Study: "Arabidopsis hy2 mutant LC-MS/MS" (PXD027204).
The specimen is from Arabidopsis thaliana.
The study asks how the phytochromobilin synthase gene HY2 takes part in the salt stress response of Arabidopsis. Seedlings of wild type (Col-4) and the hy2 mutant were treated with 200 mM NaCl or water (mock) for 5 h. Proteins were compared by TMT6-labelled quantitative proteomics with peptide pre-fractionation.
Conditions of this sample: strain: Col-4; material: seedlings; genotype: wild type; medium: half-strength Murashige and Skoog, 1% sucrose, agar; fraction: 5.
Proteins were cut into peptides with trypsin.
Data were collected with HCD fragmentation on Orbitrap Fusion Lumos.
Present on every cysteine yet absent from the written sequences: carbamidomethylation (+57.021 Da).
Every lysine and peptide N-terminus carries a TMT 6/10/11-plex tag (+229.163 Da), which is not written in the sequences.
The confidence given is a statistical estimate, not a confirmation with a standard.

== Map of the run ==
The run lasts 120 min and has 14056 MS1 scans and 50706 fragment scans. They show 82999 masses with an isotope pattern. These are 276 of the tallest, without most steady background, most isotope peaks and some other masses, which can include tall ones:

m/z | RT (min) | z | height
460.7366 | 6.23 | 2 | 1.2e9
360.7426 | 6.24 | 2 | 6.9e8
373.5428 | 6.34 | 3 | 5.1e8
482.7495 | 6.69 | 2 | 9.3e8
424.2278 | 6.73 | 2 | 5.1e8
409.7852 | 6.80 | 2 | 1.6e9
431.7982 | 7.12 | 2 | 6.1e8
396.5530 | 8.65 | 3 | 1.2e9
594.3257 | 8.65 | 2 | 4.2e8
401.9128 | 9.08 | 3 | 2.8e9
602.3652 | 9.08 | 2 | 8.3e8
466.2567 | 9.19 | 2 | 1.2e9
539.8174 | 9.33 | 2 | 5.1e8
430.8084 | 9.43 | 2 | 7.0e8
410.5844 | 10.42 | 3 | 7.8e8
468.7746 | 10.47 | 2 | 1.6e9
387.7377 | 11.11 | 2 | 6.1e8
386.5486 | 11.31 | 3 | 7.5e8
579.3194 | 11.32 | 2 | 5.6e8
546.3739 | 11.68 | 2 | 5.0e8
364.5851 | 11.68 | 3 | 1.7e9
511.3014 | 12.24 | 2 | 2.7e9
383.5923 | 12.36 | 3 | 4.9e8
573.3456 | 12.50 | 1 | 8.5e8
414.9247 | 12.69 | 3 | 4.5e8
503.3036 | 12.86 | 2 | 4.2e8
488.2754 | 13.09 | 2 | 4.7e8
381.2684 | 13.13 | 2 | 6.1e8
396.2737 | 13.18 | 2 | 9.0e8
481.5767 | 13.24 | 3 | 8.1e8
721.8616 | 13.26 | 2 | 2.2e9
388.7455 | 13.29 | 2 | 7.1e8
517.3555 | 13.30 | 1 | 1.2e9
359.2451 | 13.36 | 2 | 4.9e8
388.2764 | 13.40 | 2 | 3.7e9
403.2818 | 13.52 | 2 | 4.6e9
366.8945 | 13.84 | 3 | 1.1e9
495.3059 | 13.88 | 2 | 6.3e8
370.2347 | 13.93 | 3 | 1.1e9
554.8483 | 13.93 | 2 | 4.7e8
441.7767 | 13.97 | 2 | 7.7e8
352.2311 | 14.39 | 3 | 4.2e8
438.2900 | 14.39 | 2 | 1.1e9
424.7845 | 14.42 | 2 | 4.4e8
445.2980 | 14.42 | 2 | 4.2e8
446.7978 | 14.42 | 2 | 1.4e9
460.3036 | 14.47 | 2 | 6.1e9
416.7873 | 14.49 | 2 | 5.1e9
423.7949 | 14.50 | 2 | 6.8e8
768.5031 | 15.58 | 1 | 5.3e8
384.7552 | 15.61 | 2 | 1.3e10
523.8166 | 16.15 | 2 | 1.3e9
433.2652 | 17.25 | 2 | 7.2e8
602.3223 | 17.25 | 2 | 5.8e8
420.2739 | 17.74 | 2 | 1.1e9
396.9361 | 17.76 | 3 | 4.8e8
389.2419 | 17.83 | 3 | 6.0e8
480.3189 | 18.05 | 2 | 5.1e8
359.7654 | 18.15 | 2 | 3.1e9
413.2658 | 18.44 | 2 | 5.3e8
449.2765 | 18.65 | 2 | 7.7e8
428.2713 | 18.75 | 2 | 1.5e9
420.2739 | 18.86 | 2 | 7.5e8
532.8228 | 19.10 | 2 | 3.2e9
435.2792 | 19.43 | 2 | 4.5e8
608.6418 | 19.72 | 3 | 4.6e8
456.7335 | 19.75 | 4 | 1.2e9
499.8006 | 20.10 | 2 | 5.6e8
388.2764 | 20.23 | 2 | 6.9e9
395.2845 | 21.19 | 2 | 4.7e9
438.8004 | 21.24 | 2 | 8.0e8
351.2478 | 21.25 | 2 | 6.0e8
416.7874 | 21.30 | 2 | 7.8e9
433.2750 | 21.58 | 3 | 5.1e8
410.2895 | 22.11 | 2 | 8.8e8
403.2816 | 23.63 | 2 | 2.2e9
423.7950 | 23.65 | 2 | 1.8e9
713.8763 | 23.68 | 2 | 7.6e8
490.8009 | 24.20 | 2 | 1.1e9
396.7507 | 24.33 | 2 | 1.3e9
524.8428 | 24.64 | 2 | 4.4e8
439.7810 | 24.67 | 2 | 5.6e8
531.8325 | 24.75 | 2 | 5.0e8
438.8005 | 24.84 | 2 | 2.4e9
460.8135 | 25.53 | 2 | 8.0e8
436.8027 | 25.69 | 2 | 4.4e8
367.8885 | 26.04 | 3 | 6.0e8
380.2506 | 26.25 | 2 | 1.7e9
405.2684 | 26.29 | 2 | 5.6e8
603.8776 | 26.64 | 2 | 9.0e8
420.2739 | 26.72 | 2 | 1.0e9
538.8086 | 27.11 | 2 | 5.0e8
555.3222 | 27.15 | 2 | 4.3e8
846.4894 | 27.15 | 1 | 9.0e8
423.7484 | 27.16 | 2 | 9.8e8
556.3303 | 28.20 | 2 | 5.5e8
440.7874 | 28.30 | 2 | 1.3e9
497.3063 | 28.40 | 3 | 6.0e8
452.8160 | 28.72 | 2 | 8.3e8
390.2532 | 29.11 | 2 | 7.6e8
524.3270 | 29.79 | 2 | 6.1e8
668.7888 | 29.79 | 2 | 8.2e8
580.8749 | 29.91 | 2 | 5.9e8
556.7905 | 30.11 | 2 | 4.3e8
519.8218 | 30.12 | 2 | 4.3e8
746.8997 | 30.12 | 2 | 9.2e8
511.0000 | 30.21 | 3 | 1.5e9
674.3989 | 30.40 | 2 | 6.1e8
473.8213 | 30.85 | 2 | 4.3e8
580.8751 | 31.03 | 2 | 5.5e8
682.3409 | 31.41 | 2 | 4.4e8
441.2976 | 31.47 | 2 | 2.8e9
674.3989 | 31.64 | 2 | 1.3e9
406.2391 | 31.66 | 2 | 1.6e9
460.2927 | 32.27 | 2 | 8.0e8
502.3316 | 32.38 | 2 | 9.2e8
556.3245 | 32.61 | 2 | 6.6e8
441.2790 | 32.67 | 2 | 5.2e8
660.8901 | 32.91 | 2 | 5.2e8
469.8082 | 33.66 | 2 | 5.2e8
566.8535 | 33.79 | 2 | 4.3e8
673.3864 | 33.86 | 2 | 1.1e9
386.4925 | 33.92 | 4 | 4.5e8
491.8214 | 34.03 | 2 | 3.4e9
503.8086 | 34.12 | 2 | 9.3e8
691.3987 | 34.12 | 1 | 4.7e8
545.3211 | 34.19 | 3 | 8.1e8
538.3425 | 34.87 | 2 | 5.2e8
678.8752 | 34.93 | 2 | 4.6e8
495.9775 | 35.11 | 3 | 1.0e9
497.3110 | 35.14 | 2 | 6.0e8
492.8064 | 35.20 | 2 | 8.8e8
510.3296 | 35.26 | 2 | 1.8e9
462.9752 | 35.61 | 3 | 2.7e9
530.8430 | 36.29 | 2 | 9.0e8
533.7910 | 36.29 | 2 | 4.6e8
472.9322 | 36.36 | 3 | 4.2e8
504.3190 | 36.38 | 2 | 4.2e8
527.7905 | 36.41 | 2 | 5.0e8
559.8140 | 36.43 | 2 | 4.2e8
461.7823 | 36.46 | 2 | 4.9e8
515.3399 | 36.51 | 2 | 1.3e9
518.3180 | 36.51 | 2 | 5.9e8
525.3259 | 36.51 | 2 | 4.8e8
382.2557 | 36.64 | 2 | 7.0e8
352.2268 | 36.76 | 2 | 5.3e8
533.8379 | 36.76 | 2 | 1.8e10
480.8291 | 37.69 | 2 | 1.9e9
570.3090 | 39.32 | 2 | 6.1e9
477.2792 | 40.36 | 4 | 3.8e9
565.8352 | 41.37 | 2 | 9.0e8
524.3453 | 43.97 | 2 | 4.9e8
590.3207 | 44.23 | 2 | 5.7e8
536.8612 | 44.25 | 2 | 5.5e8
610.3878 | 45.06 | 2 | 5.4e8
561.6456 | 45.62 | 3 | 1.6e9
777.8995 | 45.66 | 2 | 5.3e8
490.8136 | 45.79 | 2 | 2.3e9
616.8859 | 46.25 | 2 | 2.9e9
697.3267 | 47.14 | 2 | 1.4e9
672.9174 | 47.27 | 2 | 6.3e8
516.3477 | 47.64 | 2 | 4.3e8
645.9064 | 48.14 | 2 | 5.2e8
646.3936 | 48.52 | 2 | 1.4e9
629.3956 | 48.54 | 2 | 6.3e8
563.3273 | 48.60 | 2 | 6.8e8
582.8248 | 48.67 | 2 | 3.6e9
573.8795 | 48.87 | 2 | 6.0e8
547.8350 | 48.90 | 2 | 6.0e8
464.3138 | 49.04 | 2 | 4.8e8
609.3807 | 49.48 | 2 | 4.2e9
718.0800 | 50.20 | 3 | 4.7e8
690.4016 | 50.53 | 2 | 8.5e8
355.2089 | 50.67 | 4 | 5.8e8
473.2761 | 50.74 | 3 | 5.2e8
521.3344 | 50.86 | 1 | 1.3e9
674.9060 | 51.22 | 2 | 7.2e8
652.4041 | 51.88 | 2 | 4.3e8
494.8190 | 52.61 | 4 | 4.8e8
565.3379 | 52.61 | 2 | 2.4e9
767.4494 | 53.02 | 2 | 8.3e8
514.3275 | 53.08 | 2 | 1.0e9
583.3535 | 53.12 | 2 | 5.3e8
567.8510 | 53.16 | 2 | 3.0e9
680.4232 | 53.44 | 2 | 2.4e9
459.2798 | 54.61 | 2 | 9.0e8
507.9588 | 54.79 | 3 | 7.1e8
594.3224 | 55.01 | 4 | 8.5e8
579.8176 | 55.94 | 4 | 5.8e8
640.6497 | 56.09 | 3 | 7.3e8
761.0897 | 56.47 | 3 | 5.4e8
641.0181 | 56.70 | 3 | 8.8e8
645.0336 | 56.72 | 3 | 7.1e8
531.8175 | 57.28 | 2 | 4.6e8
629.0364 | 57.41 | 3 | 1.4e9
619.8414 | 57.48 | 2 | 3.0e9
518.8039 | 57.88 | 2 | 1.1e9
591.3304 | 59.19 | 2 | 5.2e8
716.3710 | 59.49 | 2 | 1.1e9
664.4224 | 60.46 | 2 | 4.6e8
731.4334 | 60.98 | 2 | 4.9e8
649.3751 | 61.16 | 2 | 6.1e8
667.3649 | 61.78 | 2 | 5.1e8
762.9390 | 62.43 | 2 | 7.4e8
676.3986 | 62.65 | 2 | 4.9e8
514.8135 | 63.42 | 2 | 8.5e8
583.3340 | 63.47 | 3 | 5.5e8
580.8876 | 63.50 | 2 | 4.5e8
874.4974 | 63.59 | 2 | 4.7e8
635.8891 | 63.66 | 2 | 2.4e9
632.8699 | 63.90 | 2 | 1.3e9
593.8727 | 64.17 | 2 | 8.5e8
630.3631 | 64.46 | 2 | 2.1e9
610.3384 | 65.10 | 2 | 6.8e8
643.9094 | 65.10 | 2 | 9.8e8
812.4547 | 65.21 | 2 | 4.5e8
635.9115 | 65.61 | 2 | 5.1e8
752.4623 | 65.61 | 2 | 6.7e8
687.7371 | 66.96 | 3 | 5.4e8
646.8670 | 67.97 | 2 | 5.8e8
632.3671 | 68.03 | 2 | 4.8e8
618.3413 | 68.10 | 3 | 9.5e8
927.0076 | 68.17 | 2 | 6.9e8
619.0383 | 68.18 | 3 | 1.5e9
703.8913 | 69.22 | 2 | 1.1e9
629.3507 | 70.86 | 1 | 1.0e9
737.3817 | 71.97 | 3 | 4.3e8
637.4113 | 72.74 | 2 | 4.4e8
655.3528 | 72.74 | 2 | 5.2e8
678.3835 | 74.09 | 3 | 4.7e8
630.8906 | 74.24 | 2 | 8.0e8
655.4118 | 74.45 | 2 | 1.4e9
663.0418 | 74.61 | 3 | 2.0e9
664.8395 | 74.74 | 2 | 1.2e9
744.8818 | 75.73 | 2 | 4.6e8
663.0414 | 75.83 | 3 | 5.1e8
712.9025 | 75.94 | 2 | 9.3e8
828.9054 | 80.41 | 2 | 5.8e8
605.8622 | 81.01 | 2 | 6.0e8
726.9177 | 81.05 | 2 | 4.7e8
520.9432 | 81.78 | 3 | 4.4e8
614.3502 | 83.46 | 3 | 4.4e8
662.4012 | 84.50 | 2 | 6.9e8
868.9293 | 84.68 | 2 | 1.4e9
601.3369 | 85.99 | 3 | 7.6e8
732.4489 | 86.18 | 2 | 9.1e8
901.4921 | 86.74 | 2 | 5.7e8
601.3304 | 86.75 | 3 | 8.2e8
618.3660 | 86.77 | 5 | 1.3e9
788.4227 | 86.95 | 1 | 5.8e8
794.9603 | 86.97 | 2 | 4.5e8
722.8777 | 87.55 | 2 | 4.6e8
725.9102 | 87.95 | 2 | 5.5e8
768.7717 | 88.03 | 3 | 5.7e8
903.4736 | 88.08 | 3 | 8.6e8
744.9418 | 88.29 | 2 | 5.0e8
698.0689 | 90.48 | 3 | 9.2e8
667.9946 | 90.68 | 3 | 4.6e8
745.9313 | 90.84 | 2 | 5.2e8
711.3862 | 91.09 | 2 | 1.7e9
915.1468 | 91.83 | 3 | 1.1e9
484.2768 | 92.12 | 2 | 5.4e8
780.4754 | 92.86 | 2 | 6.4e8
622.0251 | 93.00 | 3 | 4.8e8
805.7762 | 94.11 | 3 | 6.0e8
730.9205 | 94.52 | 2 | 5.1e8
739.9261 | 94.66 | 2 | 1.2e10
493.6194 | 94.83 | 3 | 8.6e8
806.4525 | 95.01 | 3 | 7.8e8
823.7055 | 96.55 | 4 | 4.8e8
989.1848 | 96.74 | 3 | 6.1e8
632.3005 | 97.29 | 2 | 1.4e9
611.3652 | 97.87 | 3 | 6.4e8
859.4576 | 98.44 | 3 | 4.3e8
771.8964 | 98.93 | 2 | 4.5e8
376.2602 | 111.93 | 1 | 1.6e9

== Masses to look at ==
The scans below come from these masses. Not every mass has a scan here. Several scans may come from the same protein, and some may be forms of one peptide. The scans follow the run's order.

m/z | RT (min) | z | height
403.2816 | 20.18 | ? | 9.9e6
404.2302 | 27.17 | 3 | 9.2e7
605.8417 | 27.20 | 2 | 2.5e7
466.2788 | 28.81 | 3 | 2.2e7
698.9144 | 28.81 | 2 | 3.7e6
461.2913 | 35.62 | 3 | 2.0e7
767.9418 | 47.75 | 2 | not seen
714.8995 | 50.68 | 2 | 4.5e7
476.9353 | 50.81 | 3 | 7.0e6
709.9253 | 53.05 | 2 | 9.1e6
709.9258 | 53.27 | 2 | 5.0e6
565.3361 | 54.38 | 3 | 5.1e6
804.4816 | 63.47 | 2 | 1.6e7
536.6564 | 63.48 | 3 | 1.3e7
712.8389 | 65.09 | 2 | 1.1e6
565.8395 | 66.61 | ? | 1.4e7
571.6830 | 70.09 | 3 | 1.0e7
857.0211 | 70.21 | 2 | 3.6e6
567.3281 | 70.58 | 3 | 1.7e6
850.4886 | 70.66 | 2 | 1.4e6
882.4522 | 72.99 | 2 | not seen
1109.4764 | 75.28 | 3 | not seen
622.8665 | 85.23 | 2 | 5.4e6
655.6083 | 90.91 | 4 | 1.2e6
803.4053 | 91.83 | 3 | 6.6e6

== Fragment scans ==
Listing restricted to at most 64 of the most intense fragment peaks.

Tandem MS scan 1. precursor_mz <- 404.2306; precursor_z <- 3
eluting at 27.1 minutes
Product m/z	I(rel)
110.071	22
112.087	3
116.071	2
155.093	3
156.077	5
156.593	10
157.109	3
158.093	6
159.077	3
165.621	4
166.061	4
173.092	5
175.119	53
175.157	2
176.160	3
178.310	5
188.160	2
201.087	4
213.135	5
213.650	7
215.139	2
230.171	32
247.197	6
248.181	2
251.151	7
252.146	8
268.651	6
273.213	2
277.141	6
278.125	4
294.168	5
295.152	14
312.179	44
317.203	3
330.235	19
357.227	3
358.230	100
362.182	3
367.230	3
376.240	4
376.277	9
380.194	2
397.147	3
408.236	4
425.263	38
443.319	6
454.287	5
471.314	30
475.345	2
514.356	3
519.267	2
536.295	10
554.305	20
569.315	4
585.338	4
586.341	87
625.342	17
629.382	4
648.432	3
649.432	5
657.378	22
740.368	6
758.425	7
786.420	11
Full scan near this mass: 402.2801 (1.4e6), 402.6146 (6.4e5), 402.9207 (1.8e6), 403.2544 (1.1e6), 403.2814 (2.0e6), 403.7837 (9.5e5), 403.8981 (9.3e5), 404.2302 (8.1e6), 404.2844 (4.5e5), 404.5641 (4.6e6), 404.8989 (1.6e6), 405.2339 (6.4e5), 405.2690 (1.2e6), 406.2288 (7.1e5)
Explained peaks:
- 175.119: y1 +R
- 312.179: y2 +H
- 156.593: y2++
- 425.263: y3 +I
- 213.135: y3++
- 554.305: y4 +E
- 625.342: y5 +A
- 740.368: y6 +D
- 358.230: b1 +Q
- 471.314: b2 +L
- 586.341: b3 +D
- 657.378: b4 +A
- 786.420: b5 +E
- 157.109: y1-H2O
- 158.093: y1-NH3
- 294.168: y2-H2O
- 295.152: y2-NH3
- 408.236: y3-NH3
- 536.295: y4-H2O
- 268.651: y4-H2O++
- 454.287: b2-NH3
- 569.315: b3-NH3
- 330.235: a1
- 443.319: a2
- 629.382: a4
- 758.425: a5
- 173.092: int AE-CO
- 201.087: int AE
- 251.151: int IH
- 362.182: int EIH-H2O
- 380.194: int EIH
- 110.071: imm. H
- 112.087: imm. R-NH3
- 230.171: tag ion
Candidates:
- QLDAEIHR	99%

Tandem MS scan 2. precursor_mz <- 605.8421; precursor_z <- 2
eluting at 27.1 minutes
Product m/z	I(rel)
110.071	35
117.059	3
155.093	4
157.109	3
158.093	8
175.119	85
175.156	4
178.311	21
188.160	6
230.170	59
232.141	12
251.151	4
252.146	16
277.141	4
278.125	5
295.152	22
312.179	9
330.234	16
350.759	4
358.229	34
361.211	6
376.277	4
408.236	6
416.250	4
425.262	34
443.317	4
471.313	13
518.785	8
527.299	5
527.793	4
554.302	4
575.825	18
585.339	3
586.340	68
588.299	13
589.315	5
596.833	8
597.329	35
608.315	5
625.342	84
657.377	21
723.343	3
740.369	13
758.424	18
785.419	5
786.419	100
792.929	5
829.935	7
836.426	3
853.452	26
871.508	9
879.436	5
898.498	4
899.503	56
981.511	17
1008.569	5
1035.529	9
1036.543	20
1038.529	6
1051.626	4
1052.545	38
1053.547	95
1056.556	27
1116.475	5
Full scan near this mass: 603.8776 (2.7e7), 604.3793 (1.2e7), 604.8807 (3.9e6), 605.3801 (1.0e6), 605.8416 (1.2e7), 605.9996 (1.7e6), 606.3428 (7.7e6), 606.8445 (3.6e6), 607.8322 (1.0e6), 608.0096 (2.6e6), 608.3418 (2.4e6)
The same neutral mass as scan 1, in a different charge state and at about the same time. The peaks in common include that scan's b4, b5, y1, y2, y3, y4, y5 and y6.
Explained peaks:
- 175.119: y1 +R
- 312.179: y2 +H
- 425.262: y3 +I
- 554.302: y4 +E
- 625.342: y5 +A
- 740.369: y6 +D
- 853.452: y7 +L
- 358.229: b1 +Q
- 471.313: b2 +L
- 586.340: b3 +D
- 657.377: b4 +A
- 786.419: b5 +E
- 899.503: b6 +I
- 518.785: b7++ +H
- 157.109: y1-H2O
- 158.093: y1-NH3
- 295.152: y2-NH3
- 408.236: y3-NH3
- 608.315: y5-NH3
- 723.343: y6-NH3
- 836.426: y7-NH3
- 330.234: a1
- 443.317: a2
- 758.424: a5
- 871.508: a6
- 596.833: parent-H2O++
- 597.329: parent-NH3++
- 251.151: int IH
- 110.071: imm. H
- 230.170: tag ion
Candidates:
- QLDAEIHR	99%

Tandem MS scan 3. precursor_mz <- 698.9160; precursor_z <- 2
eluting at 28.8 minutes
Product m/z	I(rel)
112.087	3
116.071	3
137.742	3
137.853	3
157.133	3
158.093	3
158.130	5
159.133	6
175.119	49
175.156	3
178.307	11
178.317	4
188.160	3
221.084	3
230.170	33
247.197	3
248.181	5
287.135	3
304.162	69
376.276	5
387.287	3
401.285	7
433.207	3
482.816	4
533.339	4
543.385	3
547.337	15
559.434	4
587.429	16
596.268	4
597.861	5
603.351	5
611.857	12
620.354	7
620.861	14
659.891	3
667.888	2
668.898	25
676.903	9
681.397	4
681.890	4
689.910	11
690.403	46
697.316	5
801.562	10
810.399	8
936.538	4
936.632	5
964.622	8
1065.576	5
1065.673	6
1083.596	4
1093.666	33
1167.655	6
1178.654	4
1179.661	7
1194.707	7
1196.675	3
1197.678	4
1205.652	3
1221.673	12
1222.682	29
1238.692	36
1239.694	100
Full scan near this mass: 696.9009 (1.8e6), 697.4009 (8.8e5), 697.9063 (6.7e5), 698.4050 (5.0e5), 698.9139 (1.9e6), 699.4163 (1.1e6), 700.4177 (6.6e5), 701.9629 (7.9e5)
Explained peaks:
- 175.119: y1 +R
- 304.162: y2 +E
- 433.207: y3 +E
- 596.268: y4 +Y
- 697.316: y5 +T
- 810.399: y6 +L
- 587.429: b1 +K
- 801.562: b3 +LT
- 964.622: b4 +Y
- 482.816: b4++
- 1093.666: b5 +E
- 547.337: b5++
- 611.857: b6++ +E
- 158.093: y1-NH3
- 287.135: y2-NH3
- 603.351: b6-NH3++
- 559.434: a1
- 936.632: a4
- 1065.673: a5
- 689.910: parent-H2O++
- 690.403: parent-NH3++
- 112.087: imm. R-NH3
- 230.170: tag ion
Candidates:
- KLTYEER	99%

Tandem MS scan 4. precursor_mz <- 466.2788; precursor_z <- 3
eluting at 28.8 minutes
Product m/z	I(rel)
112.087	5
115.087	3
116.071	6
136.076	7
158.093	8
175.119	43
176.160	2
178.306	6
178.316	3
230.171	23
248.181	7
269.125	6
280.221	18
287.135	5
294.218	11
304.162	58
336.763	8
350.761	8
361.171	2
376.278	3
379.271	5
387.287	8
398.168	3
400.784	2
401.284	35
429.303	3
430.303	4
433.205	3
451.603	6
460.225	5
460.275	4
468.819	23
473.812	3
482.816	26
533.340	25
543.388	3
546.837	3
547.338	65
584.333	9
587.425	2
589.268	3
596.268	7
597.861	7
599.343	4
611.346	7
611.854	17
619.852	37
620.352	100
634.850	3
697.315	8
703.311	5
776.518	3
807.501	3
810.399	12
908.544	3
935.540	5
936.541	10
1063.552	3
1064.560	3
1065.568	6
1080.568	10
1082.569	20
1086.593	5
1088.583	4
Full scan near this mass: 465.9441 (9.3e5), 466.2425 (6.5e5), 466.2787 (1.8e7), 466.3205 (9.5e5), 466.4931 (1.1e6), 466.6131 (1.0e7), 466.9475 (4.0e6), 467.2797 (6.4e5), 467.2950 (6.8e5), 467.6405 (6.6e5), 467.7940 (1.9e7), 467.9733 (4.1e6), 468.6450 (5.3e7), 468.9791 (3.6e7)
Same neutral mass as scan 3, in a different charge state and at about the same time. The peaks in common include scan 3's b5++, b6++, y1, y2, y3, y4, y5 and y6.
Explained peaks:
- 175.119: y1 +R
- 304.162: y2 +E
- 433.205: y3 +E
- 596.268: y4 +Y
- 697.315: y5 +T
- 810.399: y6 +L
- 587.425: b1 +K
- 294.218: b1++
- 350.761: b2++ +L
- 401.284: b3++ +T
- 482.816: b4++ +Y
- 547.338: b5++ +E
- 611.854: b6++ +E
- 158.093: y1-NH3
- 287.135: y2-NH3
- 473.812: b4-H2O++
- 460.275: parent-H2O+++
- 112.087: imm. R-NH3
- 136.076: imm. Y
- 230.171: tag ion
Candidates:
- KLTYEER	99%

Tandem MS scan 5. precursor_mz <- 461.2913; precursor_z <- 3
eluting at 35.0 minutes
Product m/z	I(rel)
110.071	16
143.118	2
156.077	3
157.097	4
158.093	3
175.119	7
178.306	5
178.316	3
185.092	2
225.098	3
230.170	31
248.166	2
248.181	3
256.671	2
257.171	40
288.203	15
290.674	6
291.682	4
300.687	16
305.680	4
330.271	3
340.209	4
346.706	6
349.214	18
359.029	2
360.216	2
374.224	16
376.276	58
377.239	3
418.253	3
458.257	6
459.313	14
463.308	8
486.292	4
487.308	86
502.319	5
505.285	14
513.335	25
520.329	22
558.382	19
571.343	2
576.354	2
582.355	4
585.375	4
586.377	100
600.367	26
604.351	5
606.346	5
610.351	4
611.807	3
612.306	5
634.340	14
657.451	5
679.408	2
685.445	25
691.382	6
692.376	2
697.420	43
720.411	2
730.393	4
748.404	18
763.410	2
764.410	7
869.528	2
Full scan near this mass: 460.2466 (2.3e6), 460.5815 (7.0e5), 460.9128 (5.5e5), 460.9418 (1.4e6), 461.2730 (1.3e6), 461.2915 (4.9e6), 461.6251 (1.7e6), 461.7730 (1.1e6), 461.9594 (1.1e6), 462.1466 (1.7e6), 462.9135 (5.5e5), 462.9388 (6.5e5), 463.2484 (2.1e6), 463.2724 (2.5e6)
Explained peaks:
- 376.276: y1 +K
- 513.335: y2 +H
- 257.171: y2++
- 600.367: y3 +S
- 300.687: y3++
- 697.420: y4 +P
- 349.214: y4++
- 374.224: b2 +GS
- 487.308: b3 +L
- 586.377: b4 +V
- 685.445: b5 +V
- 869.528: b7 +PS
- 582.355: y3-H2O
- 291.682: y3-H2O++
- 679.408: y4-H2O
- 340.209: y4-H2O++
- 459.313: a3
- 558.382: a4
- 657.451: a5
- 157.097: int PS-CO
- 185.092: int PS
- 225.098: int SH
- 110.071: imm. H
- 230.170: tag ion
Candidates:
- GSLVVPSHK	99%

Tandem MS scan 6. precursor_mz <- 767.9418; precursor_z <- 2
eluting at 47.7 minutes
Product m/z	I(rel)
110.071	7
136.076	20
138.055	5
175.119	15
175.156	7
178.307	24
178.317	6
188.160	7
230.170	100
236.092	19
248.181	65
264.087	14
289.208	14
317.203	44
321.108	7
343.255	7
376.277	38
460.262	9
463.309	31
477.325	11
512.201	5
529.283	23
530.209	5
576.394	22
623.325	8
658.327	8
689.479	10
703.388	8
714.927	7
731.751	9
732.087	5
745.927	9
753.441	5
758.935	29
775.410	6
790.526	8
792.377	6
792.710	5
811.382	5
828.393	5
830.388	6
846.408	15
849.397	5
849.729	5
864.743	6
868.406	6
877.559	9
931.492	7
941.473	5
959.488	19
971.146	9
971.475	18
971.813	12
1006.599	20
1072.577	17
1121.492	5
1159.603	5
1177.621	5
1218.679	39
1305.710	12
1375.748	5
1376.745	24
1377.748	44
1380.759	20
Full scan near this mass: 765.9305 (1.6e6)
Explained peaks:
- 376.277: y1 +K
- 463.309: y2 +S
- 576.394: y3 +I
- 689.479: y4 +I
- 790.526: y5 +T
- 877.559: y6 +S
- 1006.599: y7 +E
- 1218.679: y9 +PD
- 317.203: b1 +S
- 529.283: b3 +PD
- 658.327: b4 +E
- 846.408: b6 +ST
- 959.488: b7 +I
- 1072.577: b8 +I
- 1159.603: b9 +S
- 828.393: b6-H2O
- 941.473: b7-H2O
- 289.208: a1
- 931.492: a7
- 758.935: parent-H2O++
- 530.209: int PDEST
- 230.170: tag ion
Candidates:
- SPDESTIISK	99%

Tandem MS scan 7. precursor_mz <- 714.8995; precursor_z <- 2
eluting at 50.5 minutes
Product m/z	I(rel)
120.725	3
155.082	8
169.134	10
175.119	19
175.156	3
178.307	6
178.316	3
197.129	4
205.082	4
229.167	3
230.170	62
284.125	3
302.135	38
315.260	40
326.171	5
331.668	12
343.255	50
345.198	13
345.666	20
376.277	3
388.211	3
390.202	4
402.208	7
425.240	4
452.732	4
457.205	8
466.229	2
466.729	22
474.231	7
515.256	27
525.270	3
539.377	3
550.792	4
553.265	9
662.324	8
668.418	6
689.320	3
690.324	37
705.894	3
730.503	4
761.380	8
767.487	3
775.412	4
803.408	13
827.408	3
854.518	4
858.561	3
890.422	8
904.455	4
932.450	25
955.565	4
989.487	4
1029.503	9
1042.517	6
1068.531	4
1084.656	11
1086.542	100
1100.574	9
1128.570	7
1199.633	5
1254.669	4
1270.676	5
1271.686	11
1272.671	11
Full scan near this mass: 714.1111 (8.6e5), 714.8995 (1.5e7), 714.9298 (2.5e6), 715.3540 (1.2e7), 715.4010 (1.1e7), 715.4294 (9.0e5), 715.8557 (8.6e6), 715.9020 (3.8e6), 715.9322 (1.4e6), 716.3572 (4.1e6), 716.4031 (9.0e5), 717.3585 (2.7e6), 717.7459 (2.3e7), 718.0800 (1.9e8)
Explained peaks:
- 175.119: y1 +R
- 474.231: y4 +PSD
- 761.380: y7 +VST
- 890.422: y8 +E
- 989.487: y9 +V
- 1086.542: y10 +P
- 343.255: b1 +I
- 539.377: b3 +PV
- 668.418: b4 +E
- 767.487: b5 +V
- 854.518: b6 +S
- 955.565: b7 +T
- 1254.669: b10 +PSD
- 457.205: y4-NH3
- 1068.531: y10-H2O
- 315.260: a1
- 705.894: parent-H2O++
- 326.171: int PVE
- 425.240: int PVEV
- 230.170: tag ion
Candidates:
- IPVEVSTPSDR	99%
Likely also present: DPEQGALLK (2+), giving y1 376.277, y5 730.503, b6 827.408, y6 858.561, y8 1084.656

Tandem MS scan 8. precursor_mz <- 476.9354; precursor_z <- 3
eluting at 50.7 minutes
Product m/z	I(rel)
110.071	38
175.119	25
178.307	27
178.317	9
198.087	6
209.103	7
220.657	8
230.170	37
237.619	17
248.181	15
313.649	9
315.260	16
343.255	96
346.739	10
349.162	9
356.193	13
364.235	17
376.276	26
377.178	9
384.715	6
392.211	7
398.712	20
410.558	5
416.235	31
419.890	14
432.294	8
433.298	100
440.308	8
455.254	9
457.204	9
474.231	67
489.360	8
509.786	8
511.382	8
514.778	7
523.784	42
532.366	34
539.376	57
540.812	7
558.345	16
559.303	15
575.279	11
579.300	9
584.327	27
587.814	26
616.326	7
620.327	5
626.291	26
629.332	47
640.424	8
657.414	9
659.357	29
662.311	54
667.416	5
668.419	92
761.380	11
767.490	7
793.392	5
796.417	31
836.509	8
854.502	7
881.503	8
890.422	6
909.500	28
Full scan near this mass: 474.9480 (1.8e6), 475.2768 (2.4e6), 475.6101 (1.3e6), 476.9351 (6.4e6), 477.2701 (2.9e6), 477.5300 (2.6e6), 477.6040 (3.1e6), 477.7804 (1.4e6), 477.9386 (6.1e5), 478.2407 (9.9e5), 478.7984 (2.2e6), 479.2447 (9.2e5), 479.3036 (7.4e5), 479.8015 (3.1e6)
The same neutral mass as scan 7, in a different charge state and at about the same time. Shared peaks include scan 7's b1, b3, b4, b5, y1, y4, y7 and y8.
Explained peaks:
- 175.119: y1 +R
- 377.178: y3 +SD
- 474.231: y4 +P
- 237.619: y4++
- 575.279: y5 +T
- 662.311: y6 +S
- 761.380: y7 +V
- 890.422: y8 +E
- 343.255: b1 +I
- 440.308: b2 +P
- 539.376: b3 +V
- 668.419: b4 +E
- 767.490: b5 +V
- 457.204: y4-NH3
- 836.509: b6-H2O
- 315.260: a1
- 511.382: a3
- 640.424: a4
- 230.170: tag ion
Candidates:
- IPVEVSTPSDR	99%
Likely also present: LSGGDHIHAGTVVGK (4+), giving y1 376.276, y2 433.298, y3 532.366, b5 659.357, b6 796.417, b7 909.500

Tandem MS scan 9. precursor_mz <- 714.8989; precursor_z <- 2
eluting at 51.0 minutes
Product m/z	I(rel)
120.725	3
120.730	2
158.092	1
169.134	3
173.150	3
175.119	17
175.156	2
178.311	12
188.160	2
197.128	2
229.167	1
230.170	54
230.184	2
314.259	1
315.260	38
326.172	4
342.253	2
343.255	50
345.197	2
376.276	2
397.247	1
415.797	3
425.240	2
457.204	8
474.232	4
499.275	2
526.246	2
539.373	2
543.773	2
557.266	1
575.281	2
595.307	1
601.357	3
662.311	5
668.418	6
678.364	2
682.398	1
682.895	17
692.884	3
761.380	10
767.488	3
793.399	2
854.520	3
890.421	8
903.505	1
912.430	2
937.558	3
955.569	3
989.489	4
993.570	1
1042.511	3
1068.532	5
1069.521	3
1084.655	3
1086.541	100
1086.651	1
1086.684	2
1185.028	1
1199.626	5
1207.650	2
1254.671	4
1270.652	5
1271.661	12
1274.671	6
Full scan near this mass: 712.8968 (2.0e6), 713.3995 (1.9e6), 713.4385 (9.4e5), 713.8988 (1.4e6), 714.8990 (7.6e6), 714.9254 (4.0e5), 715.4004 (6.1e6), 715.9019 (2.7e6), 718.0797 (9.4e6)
The same neutral mass as scan 8, at another charge and at about the same time. Recurring here: that scan's b4, b5, y1, y4, y5, y6, y7 and y8.
Explained peaks:
- 175.119: y1 +R
- 474.232: y4 +PSD
- 575.281: y5 +T
- 662.311: y6 +S
- 761.380: y7 +V
- 890.421: y8 +E
- 989.489: y9 +V
- 1086.541: y10 +P
- 543.773: y10++
- 343.255: b1 +I
- 539.373: b3 +PV
- 668.418: b4 +E
- 767.488: b5 +V
- 854.520: b6 +S
- 955.569: b7 +T
- 1254.671: b10 +PSD
- 158.092: y1-NH3
- 457.204: y4-NH3
- 557.266: y5-H2O
- 1068.532: y10-H2O
- 1069.521: y10-NH3
- 937.558: b7-H2O
- 315.260: a1
- 169.134: int PV-CO
- 197.128: int PV
- 326.172: int PVE
- 425.240: int PVEV
- 230.170: tag ion
Candidates:
- IPVEVSTPSDR	99%

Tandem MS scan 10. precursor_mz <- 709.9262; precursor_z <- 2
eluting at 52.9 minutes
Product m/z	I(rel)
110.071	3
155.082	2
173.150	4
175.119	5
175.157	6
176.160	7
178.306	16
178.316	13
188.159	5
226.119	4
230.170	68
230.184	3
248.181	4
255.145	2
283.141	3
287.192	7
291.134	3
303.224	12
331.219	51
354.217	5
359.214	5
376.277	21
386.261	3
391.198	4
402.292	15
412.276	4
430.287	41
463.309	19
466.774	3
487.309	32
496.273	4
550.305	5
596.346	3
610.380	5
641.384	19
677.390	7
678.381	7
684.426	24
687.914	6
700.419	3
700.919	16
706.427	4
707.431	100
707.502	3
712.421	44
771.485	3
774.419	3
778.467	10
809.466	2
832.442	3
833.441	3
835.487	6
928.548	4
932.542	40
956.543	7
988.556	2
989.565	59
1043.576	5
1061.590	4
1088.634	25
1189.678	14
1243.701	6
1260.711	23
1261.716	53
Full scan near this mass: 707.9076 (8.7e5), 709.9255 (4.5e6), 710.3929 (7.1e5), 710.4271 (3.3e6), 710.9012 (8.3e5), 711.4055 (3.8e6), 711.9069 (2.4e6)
Explained peaks:
- 376.277: y1 +K
- 463.309: y2 +S
- 610.380: y3 +F
- 707.431: y4 +P
- 778.467: y5 +A
- 835.487: y6 +G
- 932.542: y7 +P
- 466.774: y7++
- 989.565: y8 +G
- 1088.634: y9 +V
- 331.219: b1 +T
- 430.287: b2 +V
- 487.309: b3 +G
- 641.384: b5 +PG
- 712.421: b6 +A
- 956.543: b8 +PF
- 1043.576: b9 +S
- 412.276: b2-H2O
- 303.224: a1
- 402.292: a2
- 684.426: a6
- 928.548: a8
- 700.919: parent-H2O++
- 155.082: int GP
- 226.119: int PGA
- 283.141: int GPGA
- 230.170: tag ion
Candidates:
- TVGPGAPFSK	99%

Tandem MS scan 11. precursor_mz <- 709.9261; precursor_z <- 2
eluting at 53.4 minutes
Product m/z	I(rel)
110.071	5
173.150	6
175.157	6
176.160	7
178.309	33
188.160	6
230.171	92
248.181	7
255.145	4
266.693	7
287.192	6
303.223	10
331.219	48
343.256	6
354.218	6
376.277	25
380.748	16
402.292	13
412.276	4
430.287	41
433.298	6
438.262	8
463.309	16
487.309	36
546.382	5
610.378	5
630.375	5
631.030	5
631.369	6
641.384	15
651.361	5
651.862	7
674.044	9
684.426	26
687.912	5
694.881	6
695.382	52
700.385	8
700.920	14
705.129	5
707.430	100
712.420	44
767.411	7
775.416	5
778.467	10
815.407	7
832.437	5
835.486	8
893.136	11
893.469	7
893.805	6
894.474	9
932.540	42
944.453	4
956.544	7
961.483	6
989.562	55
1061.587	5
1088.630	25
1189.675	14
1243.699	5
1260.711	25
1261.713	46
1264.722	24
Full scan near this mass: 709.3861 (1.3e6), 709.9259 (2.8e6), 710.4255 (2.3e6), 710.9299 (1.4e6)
Same precursor as scan 10. Shared peaks include that scan's y2, y3, y4, y5, y6, y7, y8 and y9.
Explained peaks:
- 376.277: y1 +K
- 463.309: y2 +S
- 610.378: y3 +F
- 707.430: y4 +P
- 778.467: y5 +A
- 835.486: y6 +G
- 932.540: y7 +P
- 989.562: y8 +G
- 1088.630: y9 +V
- 331.219: b1 +T
- 430.287: b2 +V
- 487.309: b3 +G
- 641.384: b5 +PG
- 712.420: b6 +A
- 956.544: b8 +PF
- 412.276: b2-H2O
- 303.223: a1
- 402.292: a2
- 684.426: a6
- 700.920: parent-H2O++
- 230.171: tag ion
Candidates:
- TVGPGAPFSK	99%

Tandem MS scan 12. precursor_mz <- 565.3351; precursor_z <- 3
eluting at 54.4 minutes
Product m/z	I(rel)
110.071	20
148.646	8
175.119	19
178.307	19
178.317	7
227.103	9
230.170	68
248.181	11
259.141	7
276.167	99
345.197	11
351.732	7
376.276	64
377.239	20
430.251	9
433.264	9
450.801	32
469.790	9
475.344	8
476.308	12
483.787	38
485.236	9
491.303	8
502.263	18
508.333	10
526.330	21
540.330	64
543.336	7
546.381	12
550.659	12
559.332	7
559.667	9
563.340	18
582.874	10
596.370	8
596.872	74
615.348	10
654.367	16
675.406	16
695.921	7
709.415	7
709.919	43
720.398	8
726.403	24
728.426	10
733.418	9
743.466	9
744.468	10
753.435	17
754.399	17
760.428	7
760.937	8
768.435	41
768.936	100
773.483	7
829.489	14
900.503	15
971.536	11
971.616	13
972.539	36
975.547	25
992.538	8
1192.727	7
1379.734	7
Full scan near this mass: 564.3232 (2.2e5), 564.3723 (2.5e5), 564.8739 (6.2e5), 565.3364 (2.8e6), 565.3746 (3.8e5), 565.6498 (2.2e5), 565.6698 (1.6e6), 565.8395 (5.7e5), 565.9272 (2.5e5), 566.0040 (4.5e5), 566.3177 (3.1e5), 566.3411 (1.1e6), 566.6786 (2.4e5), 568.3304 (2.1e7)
Explained peaks:
- 175.119: y1 +R
- 276.167: y2 +T
- 502.263: y4 +PE
- 615.348: y5 +L
- 728.426: y6 +I
- 992.538: y8 +YT
- 675.406: y9++ +K
- 345.197: b1 +D
- 351.732: b2++ +K
- 433.264: b3++ +Y
- 483.787: b4++ +T
- 540.330: b5++ +I
- 1192.727: b6 +L
- 596.872: b6++
- 709.919: b8++ +PE
- 259.141: y2-NH3
- 485.236: y4-NH3
- 559.332: parent-H2O+++
- 230.170: tag ion
- 559.667: parent-H2O+++ 13C
Candidates:
- DKYTILPETR	99%

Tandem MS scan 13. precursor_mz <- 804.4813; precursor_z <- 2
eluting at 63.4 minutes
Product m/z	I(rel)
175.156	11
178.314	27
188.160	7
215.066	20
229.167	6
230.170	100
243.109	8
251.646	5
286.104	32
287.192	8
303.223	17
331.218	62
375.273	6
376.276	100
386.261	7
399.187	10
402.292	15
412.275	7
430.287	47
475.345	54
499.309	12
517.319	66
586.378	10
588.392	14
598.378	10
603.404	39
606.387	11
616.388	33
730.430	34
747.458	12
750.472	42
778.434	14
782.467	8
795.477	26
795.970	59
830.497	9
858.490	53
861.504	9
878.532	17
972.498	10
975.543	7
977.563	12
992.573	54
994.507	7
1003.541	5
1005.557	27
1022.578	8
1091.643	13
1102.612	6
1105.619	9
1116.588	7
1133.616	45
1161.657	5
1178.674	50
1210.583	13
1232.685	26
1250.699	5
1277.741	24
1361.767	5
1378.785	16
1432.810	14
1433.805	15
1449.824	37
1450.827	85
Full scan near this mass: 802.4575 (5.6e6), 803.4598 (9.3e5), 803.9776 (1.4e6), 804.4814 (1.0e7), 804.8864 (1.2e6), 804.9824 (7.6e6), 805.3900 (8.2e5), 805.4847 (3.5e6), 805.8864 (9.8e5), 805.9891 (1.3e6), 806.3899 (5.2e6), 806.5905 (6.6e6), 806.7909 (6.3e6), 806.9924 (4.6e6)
Explained peaks:
- 376.276: y1 +K
- 475.345: y2 +V
- 603.404: y3 +Q
- 750.472: y4 +F
- 878.532: y5 +Q
- 992.573: y6 +N
- 1091.643: y7 +V
- 1178.674: y8 +S
- 1277.741: y9 +V
- 331.218: b1 +T
- 430.287: b2 +V
- 517.319: b3 +S
- 616.388: b4 +V
- 730.430: b5 +N
- 858.490: b6 +Q
- 1005.557: b7 +F
- 1133.616: b8 +Q
- 1232.685: b9 +V
- 586.378: y3-NH3
- 861.504: y5-NH3
- 975.543: y6-NH3
- 1161.657: y8-NH3
- 412.275: b2-H2O
- 499.309: b3-H2O
- 598.378: b4-H2O
- 1116.588: b8-NH3
- 303.223: a1
- 402.292: a2
- 588.392: a4
- 830.497: a6
- 977.563: a7
- 1105.619: a8
- 795.477: parent-H2O++
- 795.970: parent-NH3++
- 243.109: int NQ
- 230.170: tag ion
Candidates:
- TVSVNQFQVK	99%

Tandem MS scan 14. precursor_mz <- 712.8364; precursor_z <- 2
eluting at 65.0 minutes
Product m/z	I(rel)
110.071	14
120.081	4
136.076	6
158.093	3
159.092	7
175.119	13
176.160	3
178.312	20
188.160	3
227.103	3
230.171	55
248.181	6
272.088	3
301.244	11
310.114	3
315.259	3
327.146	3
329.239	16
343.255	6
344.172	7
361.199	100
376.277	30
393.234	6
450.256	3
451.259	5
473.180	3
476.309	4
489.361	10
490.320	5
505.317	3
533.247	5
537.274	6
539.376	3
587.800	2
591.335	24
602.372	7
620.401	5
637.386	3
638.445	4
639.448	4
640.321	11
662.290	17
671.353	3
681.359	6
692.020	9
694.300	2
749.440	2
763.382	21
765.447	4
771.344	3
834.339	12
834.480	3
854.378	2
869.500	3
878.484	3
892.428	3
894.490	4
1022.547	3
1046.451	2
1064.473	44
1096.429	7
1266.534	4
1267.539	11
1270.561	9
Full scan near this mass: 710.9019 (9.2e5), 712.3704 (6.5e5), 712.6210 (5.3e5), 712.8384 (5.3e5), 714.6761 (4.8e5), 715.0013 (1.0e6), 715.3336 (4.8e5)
Explained peaks:
- 175.119: y1 +R
- 361.199: y2 +W
- 533.247: y4 +GD
- 662.290: y5 +E
- 834.339: y7 +GD
- 1096.429: y9 +FD
- 329.239: b1 +V
- 476.309: b2 +F
- 591.335: b3 +D
- 763.382: b5 +GD
- 892.428: b6 +E
- 1064.473: b8 +GD
- 158.093: y1-NH3
- 344.172: y2-NH3
- 301.244: a1
- 120.081: imm. F
- 159.092: imm. W
- 230.171: tag ion
Candidates:
- VFDGDEGDWR	99%

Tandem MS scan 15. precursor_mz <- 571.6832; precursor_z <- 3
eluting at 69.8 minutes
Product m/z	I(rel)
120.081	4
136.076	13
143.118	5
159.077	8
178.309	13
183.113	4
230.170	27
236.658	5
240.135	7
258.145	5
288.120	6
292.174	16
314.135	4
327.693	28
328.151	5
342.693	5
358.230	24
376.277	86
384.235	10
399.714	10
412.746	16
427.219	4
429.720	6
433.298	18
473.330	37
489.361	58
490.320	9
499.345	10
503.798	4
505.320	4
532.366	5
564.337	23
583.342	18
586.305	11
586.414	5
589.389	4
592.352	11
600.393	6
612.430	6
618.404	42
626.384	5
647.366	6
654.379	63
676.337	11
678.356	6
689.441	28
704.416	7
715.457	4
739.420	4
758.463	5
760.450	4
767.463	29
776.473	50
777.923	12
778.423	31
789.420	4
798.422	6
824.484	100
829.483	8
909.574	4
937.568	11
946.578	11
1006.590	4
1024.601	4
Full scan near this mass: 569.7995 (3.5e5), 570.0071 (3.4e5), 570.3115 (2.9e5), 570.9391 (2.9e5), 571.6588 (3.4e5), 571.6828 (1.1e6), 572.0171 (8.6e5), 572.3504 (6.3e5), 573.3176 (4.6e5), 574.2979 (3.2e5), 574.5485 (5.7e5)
Explained peaks:
- 376.277: y1 +K
- 489.361: y2 +L
- 618.404: y3 +E
- 689.441: y4 +A
- 776.473: y5 +S
- 946.578: y7 +GI
- 358.230: b1 +Q
- 583.342: b3 +PQ
- 654.379: b4 +A
- 767.463: b5 +L
- 824.484: b6 +G
- 937.568: b7 +I
- 1024.601: b8 +S
- 600.393: y3-H2O
- 758.463: y5-H2O
- 1006.590: b8-H2O
- 626.384: a4
- 909.574: a7
- 159.077: int SA
- 240.135: int GIS-H2O
- 258.145: int GIS
- 288.120: int SAE
- 230.170: tag ion
Candidates:
- QPQALGISAELK	99%

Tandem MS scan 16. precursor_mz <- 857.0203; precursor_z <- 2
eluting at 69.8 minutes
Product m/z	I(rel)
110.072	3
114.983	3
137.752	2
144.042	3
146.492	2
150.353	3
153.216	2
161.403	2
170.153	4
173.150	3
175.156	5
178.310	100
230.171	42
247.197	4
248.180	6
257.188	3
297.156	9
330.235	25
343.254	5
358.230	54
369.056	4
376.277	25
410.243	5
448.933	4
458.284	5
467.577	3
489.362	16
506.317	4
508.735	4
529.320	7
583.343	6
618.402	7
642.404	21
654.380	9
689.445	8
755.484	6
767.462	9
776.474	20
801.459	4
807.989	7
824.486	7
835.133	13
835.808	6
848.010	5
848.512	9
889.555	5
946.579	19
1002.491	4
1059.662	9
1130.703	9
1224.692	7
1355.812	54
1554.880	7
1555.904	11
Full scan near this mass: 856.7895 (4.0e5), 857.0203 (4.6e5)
Same neutral mass as scan 15, at another charge and at about the same time. Recurring here: that scan's b5, b6, y1, y2, y3, y4, y5 and y7.
Explained peaks:
- 376.277: y1 +K
- 489.362: y2 +L
- 618.402: y3 +E
- 689.445: y4 +A
- 776.474: y5 +S
- 889.555: y6 +I
- 946.579: y7 +G
- 1059.662: y8 +L
- 1130.703: y9 +A
- 1355.812: y11 +PQ
- 358.230: b1 +Q
- 583.343: b3 +PQ
- 654.380: b4 +A
- 767.462: b5 +L
- 824.486: b6 +G
- 1224.692: b10
- 330.235: a1
- 848.010: parent-H2O++
- 848.512: parent-NH3++
- 297.156: int PQA
- 410.243: int PQAL
- 230.171: tag ion
Candidates:
- QPQALGISAELK	99%

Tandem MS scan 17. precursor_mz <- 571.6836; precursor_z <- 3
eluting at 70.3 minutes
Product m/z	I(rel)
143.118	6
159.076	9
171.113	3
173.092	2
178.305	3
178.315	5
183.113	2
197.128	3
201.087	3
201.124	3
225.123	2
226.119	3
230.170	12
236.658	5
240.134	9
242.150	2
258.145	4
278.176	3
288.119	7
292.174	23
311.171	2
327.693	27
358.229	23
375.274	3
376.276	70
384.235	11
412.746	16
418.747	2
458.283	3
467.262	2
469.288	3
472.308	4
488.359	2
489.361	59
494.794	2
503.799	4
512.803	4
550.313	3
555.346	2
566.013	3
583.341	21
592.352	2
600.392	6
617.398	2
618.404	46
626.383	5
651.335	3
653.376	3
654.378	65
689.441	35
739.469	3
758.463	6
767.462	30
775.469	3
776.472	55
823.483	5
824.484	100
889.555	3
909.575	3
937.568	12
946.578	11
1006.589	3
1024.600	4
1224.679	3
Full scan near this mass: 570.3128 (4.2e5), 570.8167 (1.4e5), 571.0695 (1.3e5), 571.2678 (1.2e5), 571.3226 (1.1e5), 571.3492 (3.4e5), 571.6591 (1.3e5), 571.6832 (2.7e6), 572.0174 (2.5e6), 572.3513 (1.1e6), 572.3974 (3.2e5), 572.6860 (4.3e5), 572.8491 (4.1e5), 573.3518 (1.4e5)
The same precursor as scan 15. Recurring here: scan 15's b7, b8, y1, y2, y3, y4, y5 and y7.
Explained peaks:
- 376.276: y1 +K
- 489.361: y2 +L
- 618.404: y3 +E
- 689.441: y4 +A
- 776.472: y5 +S
- 889.555: y6 +I
- 946.578: y7 +G
- 358.229: b1 +Q
- 583.341: b3 +PQ
- 654.378: b4 +A
- 767.462: b5 +L
- 824.484: b6 +G
- 937.568: b7 +I
- 1024.600: b8 +S
- 1224.679: b10 +AE
- 600.392: y3-H2O
- 758.463: y5-H2O
- 1006.589: b8-H2O
- 555.346: a3
- 626.383: a4
- 739.469: a5
- 909.575: a7
- 143.118: int LG-CO
- 159.076: int SA
- 171.113: int LG
- 173.092: int AE-CO
- 183.113: int IS-H2O
- 201.087: int AE
- 201.124: int IS
- 226.119: int PQ
- 240.134: int GIS-H2O
- 242.150: int ALG
- 258.145: int GIS
- 288.119: int SAE
- 467.262: int PQALG
- 230.170: tag ion
Candidates:
- QPQALGISAELK	99%

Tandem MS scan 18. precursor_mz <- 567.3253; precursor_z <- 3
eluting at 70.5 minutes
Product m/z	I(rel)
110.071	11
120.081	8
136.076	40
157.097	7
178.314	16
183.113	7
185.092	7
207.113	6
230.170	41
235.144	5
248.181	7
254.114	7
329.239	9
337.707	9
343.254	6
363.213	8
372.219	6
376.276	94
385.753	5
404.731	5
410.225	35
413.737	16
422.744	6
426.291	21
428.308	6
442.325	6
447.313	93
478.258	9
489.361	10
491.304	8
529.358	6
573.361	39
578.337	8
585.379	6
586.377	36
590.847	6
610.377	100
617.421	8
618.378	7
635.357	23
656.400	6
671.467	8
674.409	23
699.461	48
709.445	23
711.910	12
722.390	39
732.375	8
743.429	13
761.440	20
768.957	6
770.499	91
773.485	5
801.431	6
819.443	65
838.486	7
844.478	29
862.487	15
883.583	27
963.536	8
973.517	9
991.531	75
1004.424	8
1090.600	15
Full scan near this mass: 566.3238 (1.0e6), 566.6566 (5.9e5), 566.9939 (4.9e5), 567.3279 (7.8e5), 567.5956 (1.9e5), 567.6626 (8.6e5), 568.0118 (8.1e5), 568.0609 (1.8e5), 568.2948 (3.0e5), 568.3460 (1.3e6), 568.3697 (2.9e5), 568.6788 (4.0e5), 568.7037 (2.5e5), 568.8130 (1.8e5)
Explained peaks:
- 376.276: y1 +K
- 447.313: y2 +A
- 610.377: y3 +Y
- 709.445: y4 +V
- 838.486: y5 +E
- 426.291: b2 +PV
- 573.361: b3 +F
- 674.409: b4 +T
- 761.440: b5 +S
- 862.487: b6 +T
- 991.531: b7 +E
- 1090.600: b8 +V
- 656.400: b4-H2O
- 743.429: b5-H2O
- 844.478: b6-H2O
- 973.517: b7-H2O
- 963.536: a7
- 120.081: imm. F
- 136.076: imm. Y
- 230.170: tag ion
Candidates:
- PVFTSTEVYAK	90%

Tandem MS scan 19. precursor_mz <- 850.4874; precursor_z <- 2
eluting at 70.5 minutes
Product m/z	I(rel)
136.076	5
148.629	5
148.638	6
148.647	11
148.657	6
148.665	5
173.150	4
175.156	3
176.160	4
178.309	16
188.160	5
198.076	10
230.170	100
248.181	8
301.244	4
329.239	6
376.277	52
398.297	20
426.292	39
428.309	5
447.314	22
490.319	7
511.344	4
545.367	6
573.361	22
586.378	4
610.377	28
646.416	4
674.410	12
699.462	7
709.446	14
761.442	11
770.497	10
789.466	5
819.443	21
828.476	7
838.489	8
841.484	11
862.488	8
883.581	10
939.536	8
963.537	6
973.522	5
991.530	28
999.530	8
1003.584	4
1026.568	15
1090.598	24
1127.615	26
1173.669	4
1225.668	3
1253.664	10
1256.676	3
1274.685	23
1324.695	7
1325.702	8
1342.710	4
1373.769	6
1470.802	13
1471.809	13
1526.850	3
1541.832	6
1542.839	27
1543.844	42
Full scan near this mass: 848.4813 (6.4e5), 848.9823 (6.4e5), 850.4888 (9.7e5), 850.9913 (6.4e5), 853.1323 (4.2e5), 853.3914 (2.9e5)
Same neutral mass as scan 18, in a different charge state and at about the same time. The peaks in common include scan 18's b6, b7, b8, y1, y2, y3, y4 and y5.
Explained peaks:
- 376.277: y1 +K
- 447.314: y2 +A
- 610.377: y3 +Y
- 709.446: y4 +V
- 838.489: y5 +E
- 939.536: y6 +T
- 1026.568: y7 +S
- 1127.615: y8 +T
- 1274.685: y9 +F
- 426.292: b2 +PV
- 573.361: b3 +F
- 674.410: b4 +T
- 761.442: b5 +S
- 862.488: b6 +T
- 991.530: b7 +E
- 1090.598: b8 +V
- 1253.664: b9 +Y
- 1324.695: b10 +A
- 1256.676: y9-H2O
- 973.522: b7-H2O
- 398.297: a2
- 545.367: a3
- 646.416: a4
- 963.537: a7
- 1225.668: a9
- 841.484: parent-H2O++
- 136.076: imm. Y
- 230.170: tag ion
- 1325.702: b10 13C
Candidates:
- PVFTSTEVYAK	99%

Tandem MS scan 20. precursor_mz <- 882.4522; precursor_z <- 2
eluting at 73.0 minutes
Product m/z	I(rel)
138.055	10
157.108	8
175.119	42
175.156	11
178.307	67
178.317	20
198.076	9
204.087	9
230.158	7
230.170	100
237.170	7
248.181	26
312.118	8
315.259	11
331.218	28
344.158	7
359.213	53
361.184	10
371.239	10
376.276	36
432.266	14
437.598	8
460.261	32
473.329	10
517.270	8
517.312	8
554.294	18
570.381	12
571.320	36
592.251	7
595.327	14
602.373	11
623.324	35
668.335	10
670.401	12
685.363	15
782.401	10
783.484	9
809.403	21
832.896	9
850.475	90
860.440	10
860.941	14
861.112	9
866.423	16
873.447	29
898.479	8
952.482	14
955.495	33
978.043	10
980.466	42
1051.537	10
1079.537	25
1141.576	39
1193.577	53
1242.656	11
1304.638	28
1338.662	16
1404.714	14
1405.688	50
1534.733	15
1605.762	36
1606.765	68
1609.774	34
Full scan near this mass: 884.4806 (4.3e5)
Explained peaks:
- 175.119: y1 +R
- 361.184: y3 +GE
- 571.320: y5 +PI
- 685.363: y6 +N
- 898.479: y8 +NV
- 955.495: y9 +G
- 1141.576: y10 +W
- 1304.638: y11 +Y
- 1405.688: y12 +T
- 359.213: b1 +E
- 460.261: b2 +T
- 623.324: b3 +Y
- 809.403: b4 +W
- 866.423: b5 +G
- 980.466: b6 +N
- 1079.537: b7 +V
- 1193.577: b8 +N
- 157.108: y1-H2O
- 344.158: y3-NH3
- 554.294: y5-NH3
- 668.335: y6-NH3
- 331.218: a1
- 432.266: a2
- 595.327: a3
- 1051.537: a7
- 873.447: parent-H2O++
- 230.170: tag ion
Candidates:
- ETYWGNVNPIGER	99%

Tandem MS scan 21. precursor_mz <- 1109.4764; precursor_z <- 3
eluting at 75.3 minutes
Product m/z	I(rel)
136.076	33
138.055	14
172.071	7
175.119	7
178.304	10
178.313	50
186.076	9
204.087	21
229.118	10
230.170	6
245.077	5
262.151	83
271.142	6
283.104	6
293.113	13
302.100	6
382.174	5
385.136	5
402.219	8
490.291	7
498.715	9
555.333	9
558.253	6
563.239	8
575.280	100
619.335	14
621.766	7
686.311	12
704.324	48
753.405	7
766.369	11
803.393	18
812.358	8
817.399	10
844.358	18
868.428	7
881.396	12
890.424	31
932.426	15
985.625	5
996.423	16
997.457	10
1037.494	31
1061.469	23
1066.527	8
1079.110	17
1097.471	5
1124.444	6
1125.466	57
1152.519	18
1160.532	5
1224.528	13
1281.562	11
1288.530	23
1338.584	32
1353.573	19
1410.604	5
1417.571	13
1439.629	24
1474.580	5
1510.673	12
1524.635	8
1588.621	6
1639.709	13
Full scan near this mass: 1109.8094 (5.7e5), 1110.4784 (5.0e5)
Explained peaks:
- 175.119: y1 +R
- 262.151: y2 +S
- 575.280: y5 +PTD
- 704.324: y6 +E
- 803.393: y7 +V
- 890.424: y8 +S
- 1037.494: y9 +F
- 1152.519: y10 +D
- 1281.562: y11 +E
- 1338.584: y12 +G
- 1439.629: y13 +T
- 1510.673: y14 +A
- 1639.709: y15 +E
- 490.291: b2 +M(+15.99)L
- 619.335: b3 +E
- 766.369: b4 +M(+15.99)
- 881.396: b5 +D
- 996.423: b6 +D
- 1125.466: b7 +E
- 1288.530: b8 +Y
- 1417.571: b9 +E
- 558.253: y5-NH3
- 686.311: y6-H2O
- 555.333: b3-CH4SO
- 817.399: b5-CH4SO
- 932.426: b6-CH4SO
- 1061.469: b7-CH4SO
- 1224.528: b8-CH4SO
- 1353.573: b9-CH4SO
- 1410.604: b10-CH4SO
- 1524.635: b11-CH4SO
- 1097.471: a7
- 172.071: int GN
- 229.118: int VE
- 245.077: int DE
- 271.142: int GNV
- 293.113: int EY
- 302.100: int GED
- 136.076: imm. Y
- 230.170: tag ion
Candidates:
- M(+15.99)LEM(+15.99)DDEYEGNVEATGEDFSVEPTDSR	99%

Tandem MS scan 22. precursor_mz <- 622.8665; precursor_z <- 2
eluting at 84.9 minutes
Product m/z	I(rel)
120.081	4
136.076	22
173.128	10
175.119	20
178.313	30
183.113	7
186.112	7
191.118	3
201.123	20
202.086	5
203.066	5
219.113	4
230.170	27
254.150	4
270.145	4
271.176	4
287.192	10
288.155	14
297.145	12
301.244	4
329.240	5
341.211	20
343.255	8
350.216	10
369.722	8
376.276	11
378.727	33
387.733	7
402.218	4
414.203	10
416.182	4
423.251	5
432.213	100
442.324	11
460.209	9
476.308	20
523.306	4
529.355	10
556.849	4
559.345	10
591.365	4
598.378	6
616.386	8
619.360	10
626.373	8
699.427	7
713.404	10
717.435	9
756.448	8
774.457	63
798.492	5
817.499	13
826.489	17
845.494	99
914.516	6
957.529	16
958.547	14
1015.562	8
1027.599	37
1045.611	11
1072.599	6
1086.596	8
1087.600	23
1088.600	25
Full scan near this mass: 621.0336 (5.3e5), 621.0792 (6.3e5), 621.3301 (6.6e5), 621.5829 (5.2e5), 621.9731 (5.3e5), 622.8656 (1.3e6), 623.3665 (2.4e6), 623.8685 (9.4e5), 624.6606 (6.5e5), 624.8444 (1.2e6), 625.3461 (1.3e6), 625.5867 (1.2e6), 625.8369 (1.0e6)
Explained peaks:
- 175.119: y1 +R
- 619.360: y5
- 958.547: y8 +PLE
- 287.192: b1 +G
- 626.373: b4 +PLE
- 713.404: b5 +S
- 826.489: b6 +L
- 957.529: b7 +M
- 271.176: y2-NH3
- 402.218: y3-NH3
- 598.378: a4
- 798.492: a6
- 230.170: tag ion
Candidates:
- GPLESLMIR	90%

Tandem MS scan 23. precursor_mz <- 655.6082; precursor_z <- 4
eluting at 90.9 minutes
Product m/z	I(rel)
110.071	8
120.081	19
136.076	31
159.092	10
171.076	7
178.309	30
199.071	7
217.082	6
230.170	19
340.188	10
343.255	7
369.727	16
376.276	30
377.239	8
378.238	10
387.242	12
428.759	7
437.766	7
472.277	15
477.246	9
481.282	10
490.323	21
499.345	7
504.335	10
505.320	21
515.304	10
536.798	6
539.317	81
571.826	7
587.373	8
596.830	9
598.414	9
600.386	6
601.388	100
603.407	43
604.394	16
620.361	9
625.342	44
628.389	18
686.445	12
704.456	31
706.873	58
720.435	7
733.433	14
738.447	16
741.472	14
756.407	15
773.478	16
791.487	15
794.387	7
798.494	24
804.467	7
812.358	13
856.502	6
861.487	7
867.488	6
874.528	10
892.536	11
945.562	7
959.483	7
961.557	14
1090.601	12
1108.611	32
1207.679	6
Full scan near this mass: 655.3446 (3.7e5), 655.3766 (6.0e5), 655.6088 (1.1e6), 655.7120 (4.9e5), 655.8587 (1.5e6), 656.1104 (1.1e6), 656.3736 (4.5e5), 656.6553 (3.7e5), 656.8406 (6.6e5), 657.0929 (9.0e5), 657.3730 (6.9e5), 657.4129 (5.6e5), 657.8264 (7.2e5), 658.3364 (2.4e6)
Explained peaks:
- 376.276: y1 +K
- 504.335: y2 +Q
- 601.388: y3 +P
- 738.447: y4 +H
- 369.727: y4++
- 867.488: y5 +E
- 539.317: y7++ +PL
- 596.830: y8++ +D
- 625.342: y9++ +G
- 706.873: y10++ +Y
- 756.407: y11++ +V
- 377.239: b1 +F
- 490.323: b2 +L
- 603.407: b3 +L
- 704.456: b4 +T
- 791.487: b5 +S
- 892.536: b6 +T
- 1108.611: b8 +SE
- 1207.679: b9 +V
- 720.435: y4-H2O
- 686.445: b4-H2O
- 773.478: b5-H2O
- 874.528: b6-H2O
- 961.557: b7-H2O
- 1090.601: b8-H2O
- 199.071: int SE-H2O
- 217.082: int SE
- 340.188: int PLE
- 477.246: int PLEH
- 110.071: imm. H
- 120.081: imm. F
- 136.076: imm. Y
- 230.170: tag ion
Candidates:
- FLLTSTSEVYGDPLEHPQK	99%

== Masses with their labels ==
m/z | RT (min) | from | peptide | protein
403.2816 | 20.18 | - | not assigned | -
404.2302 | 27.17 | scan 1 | QLDAEIHR | RPL5A (or a close relative)
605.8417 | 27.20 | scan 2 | QLDAEIHR | RPL5A (or a close relative)
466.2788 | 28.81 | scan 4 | KLTYEER | RPL5A (or a close relative)
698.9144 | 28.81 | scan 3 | KLTYEER | RPL5A (or a close relative)
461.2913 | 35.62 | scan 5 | GSLVVPSHK | FDC2
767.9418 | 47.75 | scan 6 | SPDESTIISK | APUM6
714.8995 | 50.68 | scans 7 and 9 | IPVEVSTPSDR | FDC2
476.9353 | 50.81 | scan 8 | IPVEVSTPSDR | FDC2
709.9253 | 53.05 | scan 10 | TVGPGAPFSK | HSP70-17
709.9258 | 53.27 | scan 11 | TVGPGAPFSK | HSP70-17
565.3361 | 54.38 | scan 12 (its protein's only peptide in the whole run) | DKYTILPETR | At2g26230 (rests on one peptide)
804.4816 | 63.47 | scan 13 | TVSVNQFQVK | HSP70-17
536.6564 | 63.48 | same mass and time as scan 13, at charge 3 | TVSVNQFQVK | HSP70-17
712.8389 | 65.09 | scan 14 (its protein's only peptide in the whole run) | VFDGDEGDWR | RRM domain-containing protein (A0A654G2T6) (rests on one peptide)
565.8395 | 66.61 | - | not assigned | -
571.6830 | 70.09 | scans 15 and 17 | QPQALGISAELK | FDC2
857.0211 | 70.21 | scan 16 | QPQALGISAELK | FDC2
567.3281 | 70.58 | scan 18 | PVFTSTEVYAK | HSP70-17
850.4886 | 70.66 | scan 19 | PVFTSTEVYAK | HSP70-17
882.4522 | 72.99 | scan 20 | ETYWGNVNPIGER | UXS1
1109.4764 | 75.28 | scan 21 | M(+15.99)LEM(+15.99)DDEYEGNVEATGEDFSVEPTDSR | RPL5A (or a close relative)
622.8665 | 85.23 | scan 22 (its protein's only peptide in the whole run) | GPLESLMIR | CHUP1 (rests on one peptide)
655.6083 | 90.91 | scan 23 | FLLTSTSEVYGDPLEHPQK | UXS1
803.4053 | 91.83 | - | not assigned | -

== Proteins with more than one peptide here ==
- Scans 1, 2, 3, 4 and 21: 3 peptides of Large ribosomal subunit protein uL18z (RPL5A, Q8LBI1). These scans cover residues 112-138, 188-195 and 270-276 of its 301 residues. Each could also come from a close relative.
- Scans 5, 7, 8, 9, 15, 16 and 17: 3 peptides of Ferredoxin C 2, chloroplastic (FDC2, Q9C7Y4). These scans cover residues 41-60 and 116-127 of its 181 residues.
- Scans 10, 11, 13, 18 and 19: 3 peptides of Heat shock 70 kDa protein 17 (HSP70-17, F4JMJ1). These scans cover residues 247-256, 627-636 and 804-814 of its 867 residues.
- Scans 20 and 23: 2 peptides of UDP-glucuronic acid decarboxylase 1 (UXS1, Q8VZC0). These scans cover residues 228-259 of its 435 residues.